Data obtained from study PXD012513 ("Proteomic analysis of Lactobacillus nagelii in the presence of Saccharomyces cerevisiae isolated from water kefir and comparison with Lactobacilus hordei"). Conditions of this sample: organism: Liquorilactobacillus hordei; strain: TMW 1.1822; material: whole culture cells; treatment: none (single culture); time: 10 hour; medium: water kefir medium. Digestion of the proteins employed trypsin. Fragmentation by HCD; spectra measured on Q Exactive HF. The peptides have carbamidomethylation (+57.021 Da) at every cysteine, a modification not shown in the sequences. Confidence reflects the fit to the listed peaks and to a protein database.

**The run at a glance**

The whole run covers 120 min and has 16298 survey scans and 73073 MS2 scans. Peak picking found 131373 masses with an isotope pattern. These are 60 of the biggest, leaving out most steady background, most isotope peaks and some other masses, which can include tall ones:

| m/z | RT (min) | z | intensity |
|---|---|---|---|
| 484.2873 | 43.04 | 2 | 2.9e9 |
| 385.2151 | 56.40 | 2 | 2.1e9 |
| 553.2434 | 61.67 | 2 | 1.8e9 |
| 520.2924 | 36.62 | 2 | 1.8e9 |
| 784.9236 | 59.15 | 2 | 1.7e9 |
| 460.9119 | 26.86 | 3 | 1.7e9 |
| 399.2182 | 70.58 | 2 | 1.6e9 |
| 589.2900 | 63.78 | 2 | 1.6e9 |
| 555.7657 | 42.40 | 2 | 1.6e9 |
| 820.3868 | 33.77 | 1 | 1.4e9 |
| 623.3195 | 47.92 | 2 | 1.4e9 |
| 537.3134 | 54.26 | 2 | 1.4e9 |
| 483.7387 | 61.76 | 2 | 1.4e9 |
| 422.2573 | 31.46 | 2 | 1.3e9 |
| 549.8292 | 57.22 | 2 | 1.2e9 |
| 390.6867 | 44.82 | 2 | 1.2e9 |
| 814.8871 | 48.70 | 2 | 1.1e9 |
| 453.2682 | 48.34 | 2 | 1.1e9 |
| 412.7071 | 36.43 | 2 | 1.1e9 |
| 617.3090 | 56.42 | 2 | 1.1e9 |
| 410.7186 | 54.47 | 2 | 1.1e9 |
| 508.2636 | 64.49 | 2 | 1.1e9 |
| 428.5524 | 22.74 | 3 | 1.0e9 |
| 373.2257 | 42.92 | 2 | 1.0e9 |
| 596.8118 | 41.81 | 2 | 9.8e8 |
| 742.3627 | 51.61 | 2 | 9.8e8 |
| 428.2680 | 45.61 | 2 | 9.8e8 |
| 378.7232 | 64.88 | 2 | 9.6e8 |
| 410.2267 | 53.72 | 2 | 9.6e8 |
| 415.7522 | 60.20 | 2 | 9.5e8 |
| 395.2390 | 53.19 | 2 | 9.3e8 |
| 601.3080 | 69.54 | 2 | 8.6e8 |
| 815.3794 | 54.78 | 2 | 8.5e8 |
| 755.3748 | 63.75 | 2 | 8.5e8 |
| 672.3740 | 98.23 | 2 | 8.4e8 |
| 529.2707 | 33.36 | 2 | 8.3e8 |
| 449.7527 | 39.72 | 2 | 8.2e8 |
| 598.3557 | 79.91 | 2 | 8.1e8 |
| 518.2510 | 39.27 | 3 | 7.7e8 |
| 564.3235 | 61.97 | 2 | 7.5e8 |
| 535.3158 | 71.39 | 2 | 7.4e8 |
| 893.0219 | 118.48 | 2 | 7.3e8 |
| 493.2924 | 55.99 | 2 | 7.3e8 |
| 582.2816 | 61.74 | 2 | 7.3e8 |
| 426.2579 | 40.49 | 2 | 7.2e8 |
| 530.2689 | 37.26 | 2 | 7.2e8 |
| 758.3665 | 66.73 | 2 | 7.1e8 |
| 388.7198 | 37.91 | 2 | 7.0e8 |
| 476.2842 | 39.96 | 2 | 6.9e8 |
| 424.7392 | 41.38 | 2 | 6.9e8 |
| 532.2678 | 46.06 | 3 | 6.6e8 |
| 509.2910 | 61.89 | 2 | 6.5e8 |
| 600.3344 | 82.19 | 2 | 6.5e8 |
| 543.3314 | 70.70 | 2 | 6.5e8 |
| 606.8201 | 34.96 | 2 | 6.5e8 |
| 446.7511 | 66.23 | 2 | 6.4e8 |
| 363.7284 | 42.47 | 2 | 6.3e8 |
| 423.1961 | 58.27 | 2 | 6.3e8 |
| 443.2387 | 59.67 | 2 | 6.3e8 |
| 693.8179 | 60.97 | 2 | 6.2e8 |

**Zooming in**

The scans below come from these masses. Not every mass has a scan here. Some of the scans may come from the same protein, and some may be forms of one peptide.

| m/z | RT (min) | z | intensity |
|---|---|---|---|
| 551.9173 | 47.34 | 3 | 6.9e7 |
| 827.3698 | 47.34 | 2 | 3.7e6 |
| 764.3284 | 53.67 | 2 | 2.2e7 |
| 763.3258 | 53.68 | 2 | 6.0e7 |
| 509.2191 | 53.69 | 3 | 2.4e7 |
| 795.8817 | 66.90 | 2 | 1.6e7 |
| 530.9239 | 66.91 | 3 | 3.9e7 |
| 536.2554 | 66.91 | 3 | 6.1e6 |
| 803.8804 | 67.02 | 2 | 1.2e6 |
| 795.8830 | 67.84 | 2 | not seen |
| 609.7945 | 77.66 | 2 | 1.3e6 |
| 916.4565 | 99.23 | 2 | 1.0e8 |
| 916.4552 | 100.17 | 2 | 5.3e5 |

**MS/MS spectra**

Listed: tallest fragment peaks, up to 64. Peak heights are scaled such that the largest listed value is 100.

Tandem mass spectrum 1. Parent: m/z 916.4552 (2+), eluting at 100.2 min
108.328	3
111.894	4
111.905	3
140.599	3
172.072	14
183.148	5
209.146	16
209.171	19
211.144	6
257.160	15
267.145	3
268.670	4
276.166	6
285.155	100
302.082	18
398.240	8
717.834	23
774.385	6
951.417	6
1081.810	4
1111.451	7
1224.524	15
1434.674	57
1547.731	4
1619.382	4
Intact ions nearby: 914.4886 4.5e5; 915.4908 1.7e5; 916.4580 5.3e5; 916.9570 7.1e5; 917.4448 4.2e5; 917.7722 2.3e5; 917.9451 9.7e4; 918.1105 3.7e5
Best match: NGLLPIICCGESLETR, probable
Source protein: Triosephosphate isomerase (tpiA, A0A3S6QSM0, Liquorilactobacillus hordei)
Ion assignments: 276.17 y2; 951.42 y8; 1111.45 y9; 1224.52 y10; 1434.67 y12; 717.83 y12(2+); 774.39 y13(2+); 172.07 b2; 285.16 b3; 398.24 b4; 267.15 b3-H2O; 257.16 a3; 183.15 int(LP-CO); 211.14 int(LP)

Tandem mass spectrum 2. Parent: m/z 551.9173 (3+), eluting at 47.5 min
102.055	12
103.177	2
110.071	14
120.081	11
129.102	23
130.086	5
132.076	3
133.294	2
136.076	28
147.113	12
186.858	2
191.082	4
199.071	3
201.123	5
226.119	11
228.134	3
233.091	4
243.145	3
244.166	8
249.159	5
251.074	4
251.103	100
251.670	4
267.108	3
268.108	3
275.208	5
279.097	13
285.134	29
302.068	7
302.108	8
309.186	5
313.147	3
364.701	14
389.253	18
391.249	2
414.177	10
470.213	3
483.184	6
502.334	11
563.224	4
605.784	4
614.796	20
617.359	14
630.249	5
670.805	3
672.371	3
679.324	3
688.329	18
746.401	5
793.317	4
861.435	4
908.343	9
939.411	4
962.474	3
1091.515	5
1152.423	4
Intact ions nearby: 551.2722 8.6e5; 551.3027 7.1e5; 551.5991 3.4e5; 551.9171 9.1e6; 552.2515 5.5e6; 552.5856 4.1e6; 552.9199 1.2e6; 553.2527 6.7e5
Best match: DYFHETDEDINKK, confident
Source protein: Triosephosphate isomerase (tpiA, A0A3S6QSM0, Liquorilactobacillus hordei)
Ion assignments: 147.11 y1; 275.21 y2; 389.25 y3; 502.33 y4; 251.67 y4(2+); 617.36 y5; 309.19 y5(2+); 746.40 y6; 861.44 y7; 962.47 y8; 1091.52 y9; 614.80 y10(2+); 688.33 y11(2+); 279.10 b2; 563.22 b4; 793.32 b6; 908.34 b7; 1152.42 b9; 129.10 y1-H2O; 130.09 y1-NH3; 364.70 y6-H2O(2+); 605.78 y10-H2O(2+); 679.32 y11-H2O(2+); 251.10 a2; 228.13 int(IN); 243.15 int(NK); 267.11 int(HE); 285.13 int(FH); 414.18 int(FHE); 483.18 int(HETD); 102.06 imm. E; 110.07 imm. H; 120.08 imm. F; 136.08 imm. Y

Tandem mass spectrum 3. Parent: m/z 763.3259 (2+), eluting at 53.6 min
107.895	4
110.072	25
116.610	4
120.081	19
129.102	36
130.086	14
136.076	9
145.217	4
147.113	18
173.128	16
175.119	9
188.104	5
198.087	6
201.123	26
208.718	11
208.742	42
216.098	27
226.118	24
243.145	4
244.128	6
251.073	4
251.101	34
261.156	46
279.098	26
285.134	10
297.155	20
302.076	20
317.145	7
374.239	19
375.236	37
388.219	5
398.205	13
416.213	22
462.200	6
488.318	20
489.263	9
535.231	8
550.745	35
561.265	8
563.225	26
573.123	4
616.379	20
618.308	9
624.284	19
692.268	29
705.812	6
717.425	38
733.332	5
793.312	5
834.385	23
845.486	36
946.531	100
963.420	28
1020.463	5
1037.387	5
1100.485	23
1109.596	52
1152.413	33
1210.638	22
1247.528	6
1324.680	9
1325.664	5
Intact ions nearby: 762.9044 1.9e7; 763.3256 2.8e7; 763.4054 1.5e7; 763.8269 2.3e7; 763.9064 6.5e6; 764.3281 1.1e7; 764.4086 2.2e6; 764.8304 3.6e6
Compared with scan 2, this peptide measures about 128.09 Da lighter. Recurring here: scan 2's b2, b4, b6, b9 and y1. Shifted by that mass: scan 2's y3 to 261.16 (y2 here), y4 to 374.24 (y3 here), y5 to 489.26 (y4 here), y6 to 618.31 (y5 here), y7 to 733.33 (y6 here).
Best match: DYFHETDEDINK, confident
Source protein: Triosephosphate isomerase (tpiA, A0A3S6QSM0, Liquorilactobacillus hordei)
Ion assignments: 147.11 y1; 261.16 y2; 374.24 y3; 489.26 y4; 618.31 y5; 733.33 y6; 834.39 y7; 963.42 y8; 1100.49 y9; 550.75 y9(2+); 624.28 y10(2+); 705.81 y11(2+); 279.10 b2; 563.23 b4; 692.27 b5; 793.31 b6; 1037.39 b8; 1152.41 b9; 129.10 y1-H2O; 130.09 y1-NH3; 243.15 y2-H2O; 244.13 y2-NH3; 251.10 a2; 535.23 a4; 285.13 int(FH); 110.07 imm. H; 120.08 imm. F; 136.08 imm. Y

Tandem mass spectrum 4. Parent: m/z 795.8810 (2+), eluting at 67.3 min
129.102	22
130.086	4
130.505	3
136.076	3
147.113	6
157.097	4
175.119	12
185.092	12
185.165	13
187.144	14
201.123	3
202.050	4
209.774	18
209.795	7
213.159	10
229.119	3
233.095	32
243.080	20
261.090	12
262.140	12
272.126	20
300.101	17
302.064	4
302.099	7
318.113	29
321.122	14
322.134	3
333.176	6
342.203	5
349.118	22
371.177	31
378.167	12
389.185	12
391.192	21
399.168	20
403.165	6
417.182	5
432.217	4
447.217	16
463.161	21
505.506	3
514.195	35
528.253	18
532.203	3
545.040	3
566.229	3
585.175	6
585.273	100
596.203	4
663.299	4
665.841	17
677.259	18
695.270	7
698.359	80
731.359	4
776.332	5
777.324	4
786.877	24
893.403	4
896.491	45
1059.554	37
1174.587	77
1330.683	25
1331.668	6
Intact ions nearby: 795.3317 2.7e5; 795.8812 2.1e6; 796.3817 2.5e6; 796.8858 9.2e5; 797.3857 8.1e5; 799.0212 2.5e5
Best match: EMGVDYVVIGHSER, confident
Source protein: Triosephosphate isomerase (tpiA, A0A3S6QSM0, Liquorilactobacillus hordei)
Ion assignments: 175.12 y1; 391.19 y3; 528.25 y4; 585.27 y5; 698.36 y6; 896.49 y8; 1059.55 y9; 1174.59 y10; 1330.68 y12; 665.84 y12(2+); 731.36 y13(2+); 261.09 b2; 318.11 b3; 417.18 b4; 532.20 b5; 695.27 b6; 893.40 b8; 243.08 b2-H2O; 300.10 b3-H2O; 399.17 b4-H2O; 514.20 b5-H2O; 677.26 b6-H2O; 776.33 b7-H2O; 233.10 a2; 389.19 a4; 786.88 prec-H2O(2+); 129.10 int(GV-CO); 157.10 int(GV); 185.17 int(VI-CO); 213.16 int(VI); 272.13 int(GVD); 378.17 int(VDY); 403.17 int(MGVD); 136.08 imm. Y

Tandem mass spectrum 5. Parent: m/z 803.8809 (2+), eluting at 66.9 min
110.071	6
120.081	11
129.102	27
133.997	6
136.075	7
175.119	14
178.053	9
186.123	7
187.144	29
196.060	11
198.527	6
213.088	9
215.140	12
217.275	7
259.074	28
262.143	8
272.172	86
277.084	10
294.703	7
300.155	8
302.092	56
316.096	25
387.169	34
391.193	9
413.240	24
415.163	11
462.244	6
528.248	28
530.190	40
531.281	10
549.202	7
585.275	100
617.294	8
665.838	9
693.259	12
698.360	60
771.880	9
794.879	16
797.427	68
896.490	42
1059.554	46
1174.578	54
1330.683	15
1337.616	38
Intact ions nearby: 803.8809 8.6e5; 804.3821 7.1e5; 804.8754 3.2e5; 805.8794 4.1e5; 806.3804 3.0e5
Relative to scan 4, this peptide measures about 16.00 Da heavier. Recurring here: that scan's y4, y5, y6, y8, y9, y10, y12 and y12(2+). Shifted by that mass: that scan's b2 to 277.08.
Best match: EM[Oxidation]GVDYVVIGHSER, confident
Source protein: Triosephosphate isomerase (tpiA, A0A3S6QSM0, Liquorilactobacillus hordei)
Ion assignments: 175.12 y1; 391.19 y3; 528.25 y4; 585.28 y5; 698.36 y6; 797.43 y7; 896.49 y8; 1059.55 y9; 1174.58 y10; 1330.68 y12; 665.84 y12(2+); 277.08 b2; 213.09 b2-CH4SO; 259.07 b2-H2O; 316.10 b3-H2O; 415.16 b4-H2O; 530.19 b5-H2O; 693.26 b6-H2O; 771.88 prec-CH4SO(2+); 794.88 prec-H2O(2+); 110.07 imm. H; 136.08 imm. Y

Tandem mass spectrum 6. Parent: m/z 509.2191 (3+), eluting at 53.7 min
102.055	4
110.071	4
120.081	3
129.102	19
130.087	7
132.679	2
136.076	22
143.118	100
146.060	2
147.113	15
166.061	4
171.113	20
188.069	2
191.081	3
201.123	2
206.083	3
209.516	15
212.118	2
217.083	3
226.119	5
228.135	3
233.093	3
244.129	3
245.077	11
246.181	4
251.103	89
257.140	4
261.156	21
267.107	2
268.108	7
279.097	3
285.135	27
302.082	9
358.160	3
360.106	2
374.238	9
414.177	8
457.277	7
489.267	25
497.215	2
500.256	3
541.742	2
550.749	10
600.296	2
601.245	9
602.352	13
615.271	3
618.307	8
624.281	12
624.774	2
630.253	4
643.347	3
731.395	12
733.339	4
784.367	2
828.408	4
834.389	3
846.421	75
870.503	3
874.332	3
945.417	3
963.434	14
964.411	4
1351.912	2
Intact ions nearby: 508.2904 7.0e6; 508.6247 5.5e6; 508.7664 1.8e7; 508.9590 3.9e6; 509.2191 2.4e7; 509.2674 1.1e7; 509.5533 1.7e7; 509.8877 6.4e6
The same neutral mass as scan 3, in a different charge state and at about the same time. Recurring here: that scan's y3, y4, y5, y6, y7, y8, y9(2+) and y10(2+).
Best match: DYFHETDEDINK, confident
Source protein: Triosephosphate isomerase (tpiA, A0A3S6QSM0, Liquorilactobacillus hordei)
Ion assignments: 147.11 y1; 261.16 y2; 374.24 y3; 489.27 y4; 618.31 y5; 733.34 y6; 834.39 y7; 963.43 y8; 550.75 y9(2+); 624.28 y10(2+); 279.10 b2; 129.10 y1-H2O; 130.09 y1-NH3; 244.13 y2-NH3; 600.30 y5-H2O; 358.16 y6-H2O(2+); 945.42 y8-H2O; 541.74 y9-H2O(2+); 615.27 y10-H2O(2+); 251.10 a2; 360.11 int(DED); 414.18 int(FHE); 102.06 imm. E; 110.07 imm. H; 120.08 imm. F; 136.08 imm. Y

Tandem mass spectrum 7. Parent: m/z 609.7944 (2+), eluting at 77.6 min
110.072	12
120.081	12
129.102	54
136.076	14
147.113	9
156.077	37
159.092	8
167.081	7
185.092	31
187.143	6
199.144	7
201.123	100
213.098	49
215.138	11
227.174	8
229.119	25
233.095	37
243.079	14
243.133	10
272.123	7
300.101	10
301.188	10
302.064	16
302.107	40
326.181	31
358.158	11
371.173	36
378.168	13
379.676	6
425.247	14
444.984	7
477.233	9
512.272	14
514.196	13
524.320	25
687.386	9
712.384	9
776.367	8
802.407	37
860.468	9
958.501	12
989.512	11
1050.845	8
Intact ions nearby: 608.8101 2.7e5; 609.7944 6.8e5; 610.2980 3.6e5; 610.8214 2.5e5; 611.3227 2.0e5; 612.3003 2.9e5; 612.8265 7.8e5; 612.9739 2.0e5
Against scan 4, the neutral mass is about 372.17 Da lighter. Shifted by that mass: that scan's y4 to 156.08 (y1 here), y5 to 213.10 (y2 here), y6 to 326.18 (y3 here), y8 to 524.32 (y5 here), y9 to 687.39 (y6 here).
Best match: EMGVDYVVIGH, confident
Source protein: Triosephosphate isomerase (tpiA, A0A3S6QSM0, Liquorilactobacillus hordei)
Ion assignments: 156.08 y1; 213.10 y2; 326.18 y3; 425.25 y4; 524.32 y5; 687.39 y6; 802.41 y7; 958.50 y9; 243.08 b2-H2O; 300.10 b3-H2O; 514.20 b5-H2O; 233.10 a2; 272.12 int(GVD); 378.17 int(VDY); 477.23 int(VDYV); 110.07 imm. H; 136.08 imm. Y

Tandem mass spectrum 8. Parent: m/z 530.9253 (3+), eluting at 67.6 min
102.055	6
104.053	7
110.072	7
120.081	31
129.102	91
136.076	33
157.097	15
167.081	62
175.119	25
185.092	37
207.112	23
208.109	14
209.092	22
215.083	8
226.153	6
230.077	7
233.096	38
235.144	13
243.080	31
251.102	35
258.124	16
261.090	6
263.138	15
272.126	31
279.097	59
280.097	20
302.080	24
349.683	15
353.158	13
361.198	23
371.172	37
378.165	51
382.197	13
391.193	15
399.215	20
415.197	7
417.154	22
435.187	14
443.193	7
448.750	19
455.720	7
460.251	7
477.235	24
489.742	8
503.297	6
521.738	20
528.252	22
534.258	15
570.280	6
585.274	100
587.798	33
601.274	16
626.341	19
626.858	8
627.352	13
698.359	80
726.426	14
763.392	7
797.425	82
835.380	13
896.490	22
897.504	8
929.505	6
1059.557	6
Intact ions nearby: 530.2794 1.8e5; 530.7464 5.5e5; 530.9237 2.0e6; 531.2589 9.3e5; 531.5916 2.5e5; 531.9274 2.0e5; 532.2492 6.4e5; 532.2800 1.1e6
Same neutral mass as scan 4, at another charge and at about the same time. Shared peaks include scan 4's b2, y1, y3, y4, y5, y6, y8 and y9.
Best match: EMGVDYVVIGHSER, confident
Source protein: Triosephosphate isomerase (tpiA, A0A3S6QSM0, Liquorilactobacillus hordei)
Ion assignments: 175.12 y1; 391.19 y3; 528.25 y4; 585.27 y5; 698.36 y6; 349.68 y6(2+); 797.43 y7; 399.22 y7(2+); 896.49 y8; 448.75 y8(2+); 1059.56 y9; 587.80 y10(2+); 261.09 b2; 243.08 b2-H2O; 102.06 a1; 233.10 a2; 272.13 int(GVD); 378.17 int(VDY); 435.19 int(GVDY); 477.24 int(VDYV); 104.05 imm. M; 110.07 imm. H; 136.08 imm. Y

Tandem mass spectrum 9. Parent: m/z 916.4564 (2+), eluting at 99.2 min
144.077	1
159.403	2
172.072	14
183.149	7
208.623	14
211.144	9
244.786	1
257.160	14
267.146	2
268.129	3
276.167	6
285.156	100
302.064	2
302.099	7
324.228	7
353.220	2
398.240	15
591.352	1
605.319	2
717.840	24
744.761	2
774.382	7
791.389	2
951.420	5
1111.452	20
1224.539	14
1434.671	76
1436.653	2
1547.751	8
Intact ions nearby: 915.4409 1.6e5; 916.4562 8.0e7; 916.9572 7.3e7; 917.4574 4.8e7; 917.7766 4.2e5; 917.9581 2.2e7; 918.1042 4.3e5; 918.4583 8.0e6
The same precursor as scan 1. Shared peaks include that scan's b4, y2, y8, y9, y10, y12, y12(2+) and y13(2+).
Best match: NGLLPIICCGESLETR, confident
Source protein: Triosephosphate isomerase (tpiA, A0A3S6QSM0, Liquorilactobacillus hordei)
Ion assignments: 276.17 y2; 791.39 y7; 951.42 y8; 1111.45 y9; 1224.54 y10; 1434.67 y12; 717.84 y12(2+); 1547.75 y13; 774.38 y13(2+); 172.07 b2; 285.16 b3; 398.24 b4; 267.15 b3-H2O; 268.13 b3-NH3; 591.35 b6-NH3; 144.08 a2; 257.16 a3; 183.15 int(LP-CO); 211.14 int(LP); 324.23 int(LLP)

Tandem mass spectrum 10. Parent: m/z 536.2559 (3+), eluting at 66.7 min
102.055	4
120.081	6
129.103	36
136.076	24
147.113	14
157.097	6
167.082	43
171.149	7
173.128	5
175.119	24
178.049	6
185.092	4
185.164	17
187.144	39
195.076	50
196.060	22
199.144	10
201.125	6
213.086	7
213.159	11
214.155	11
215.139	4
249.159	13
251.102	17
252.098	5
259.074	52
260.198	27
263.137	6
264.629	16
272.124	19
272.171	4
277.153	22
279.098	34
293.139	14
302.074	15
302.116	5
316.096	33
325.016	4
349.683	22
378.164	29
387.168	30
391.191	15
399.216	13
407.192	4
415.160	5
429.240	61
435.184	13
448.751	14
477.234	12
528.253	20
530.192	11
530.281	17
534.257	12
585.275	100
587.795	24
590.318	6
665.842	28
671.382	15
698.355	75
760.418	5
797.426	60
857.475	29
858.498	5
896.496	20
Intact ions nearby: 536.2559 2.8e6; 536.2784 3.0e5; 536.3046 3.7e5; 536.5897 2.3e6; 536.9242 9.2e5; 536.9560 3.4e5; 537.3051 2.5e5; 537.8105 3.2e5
The same neutral mass as scan 5, at another charge and at about the same time. Shared peaks include scan 5's y1, y3, y4, y5, y6, y7, y8 and y12(2+).
Best match: EM[Oxidation]GVDYVVIGHSER, confident
Source protein: Triosephosphate isomerase (tpiA, A0A3S6QSM0, Liquorilactobacillus hordei)
Ion assignments: 175.12 y1; 391.19 y3; 528.25 y4; 264.63 y4(2+); 585.28 y5; 293.14 y5(2+); 698.36 y6; 349.68 y6(2+); 797.43 y7; 399.22 y7(2+); 896.50 y8; 448.75 y8(2+); 530.28 y9(2+); 587.80 y10(2+); 665.84 y12(2+); 213.09 b2-CH4SO; 259.07 b2-H2O; 316.10 b3-H2O; 415.16 b4-H2O; 530.19 b5-H2O; 102.06 a1; 129.10 int(GV-CO); 157.10 int(GV); 171.15 int(VV-CO); 185.16 int(VI-CO); 199.14 int(VV); 213.16 int(VI); 251.10 int(DY-CO); 263.14 int(YV); 272.12 int(GVD); 279.10 int(DY); 378.16 int(VDY); 435.18 int(GVDY); 477.23 int(VDYV); 136.08 imm. Y

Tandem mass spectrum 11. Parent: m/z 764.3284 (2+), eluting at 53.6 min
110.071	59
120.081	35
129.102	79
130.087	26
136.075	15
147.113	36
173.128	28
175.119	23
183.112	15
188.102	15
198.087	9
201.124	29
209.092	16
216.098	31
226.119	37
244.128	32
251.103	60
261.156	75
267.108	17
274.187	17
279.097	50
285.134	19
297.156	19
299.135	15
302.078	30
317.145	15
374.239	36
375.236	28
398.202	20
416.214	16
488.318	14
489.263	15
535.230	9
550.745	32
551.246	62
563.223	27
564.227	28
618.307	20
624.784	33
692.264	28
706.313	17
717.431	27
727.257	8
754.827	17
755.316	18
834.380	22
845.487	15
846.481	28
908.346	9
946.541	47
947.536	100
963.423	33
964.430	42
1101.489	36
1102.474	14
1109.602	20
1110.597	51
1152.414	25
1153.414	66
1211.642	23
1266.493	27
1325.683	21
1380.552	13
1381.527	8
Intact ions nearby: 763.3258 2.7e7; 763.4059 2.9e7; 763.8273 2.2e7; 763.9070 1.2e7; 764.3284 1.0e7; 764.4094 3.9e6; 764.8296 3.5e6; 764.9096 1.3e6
Best match: DYFHETDEDINK at M+2, confident
Source protein: Triosephosphate isomerase (tpiA, A0A3S6QSM0, Liquorilactobacillus hordei)
Ion assignments: 147.11 y1; 261.16 y2; 374.24 y3; 489.26 y4; 618.31 y5; 834.38 y7; 963.42 y8; 550.75 y9(2+); 279.10 b2; 563.22 b4; 692.26 b5; 908.35 b7; 1152.41 b9; 129.10 y1-H2O; 130.09 y1-NH3; 244.13 y2-NH3; 251.10 a2; 535.23 a4; 110.07 imm. H; 120.08 imm. F; 136.08 imm. Y; 551.25 y9(2+) isotope; 564.23 b4 isotope; 964.43 y8 isotope; 1153.41 b9 isotope

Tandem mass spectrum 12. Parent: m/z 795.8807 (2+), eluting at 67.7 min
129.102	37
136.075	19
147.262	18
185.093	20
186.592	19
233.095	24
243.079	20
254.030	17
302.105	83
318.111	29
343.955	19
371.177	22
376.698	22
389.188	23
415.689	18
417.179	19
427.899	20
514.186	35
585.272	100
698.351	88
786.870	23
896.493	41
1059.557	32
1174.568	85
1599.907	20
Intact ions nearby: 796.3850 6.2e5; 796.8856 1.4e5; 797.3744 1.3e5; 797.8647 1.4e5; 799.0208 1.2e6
Same precursor as scan 4 and at about the same time. The peaks in common include scan 4's b3, b4, y5, y6, y8 and y9.
Best match: EMGVDYVVIGHSER, probable
Source protein: Triosephosphate isomerase (tpiA, A0A3S6QSM0, Liquorilactobacillus hordei)
Ion assignments: 585.27 y5; 698.35 y6; 896.49 y8; 1059.56 y9; 318.11 b3; 417.18 b4; 243.08 b2-H2O; 233.10 a2; 786.87 prec-H2O(2+); 136.08 imm. Y

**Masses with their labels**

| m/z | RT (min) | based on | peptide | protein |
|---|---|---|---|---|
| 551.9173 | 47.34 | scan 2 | DYFHETDEDINKK | tpiA |
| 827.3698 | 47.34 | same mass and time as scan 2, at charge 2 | DYFHETDEDINKK | tpiA |
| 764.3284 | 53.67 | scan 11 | DYFHETDEDINK at M+2 | tpiA |
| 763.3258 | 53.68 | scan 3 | DYFHETDEDINK | tpiA |
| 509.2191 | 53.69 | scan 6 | DYFHETDEDINK | tpiA |
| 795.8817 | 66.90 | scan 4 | EMGVDYVVIGHSER | tpiA |
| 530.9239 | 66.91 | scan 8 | EMGVDYVVIGHSER | tpiA |
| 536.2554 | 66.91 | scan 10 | EM[Oxidation]GVDYVVIGHSER | tpiA |
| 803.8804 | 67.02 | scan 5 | EM[Oxidation]GVDYVVIGHSER | tpiA |
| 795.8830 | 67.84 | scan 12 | EMGVDYVVIGHSER | tpiA |
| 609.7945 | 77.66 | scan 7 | EMGVDYVVIGH | tpiA |
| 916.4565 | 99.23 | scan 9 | NGLLPIICCGESLETR | tpiA |
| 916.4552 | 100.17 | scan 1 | NGLLPIICCGESLETR | tpiA |

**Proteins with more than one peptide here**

- Scans 1, 2, 3, 4, 5, 6, 7, 8, 9, 10, 11 and 12: 5 peptides of Triosephosphate isomerase (tpiA, A0A3S6QSM0, Liquorilactobacillus hordei). These scans cover residues 85-98, 100-112 and 119-134 of its 251 residues.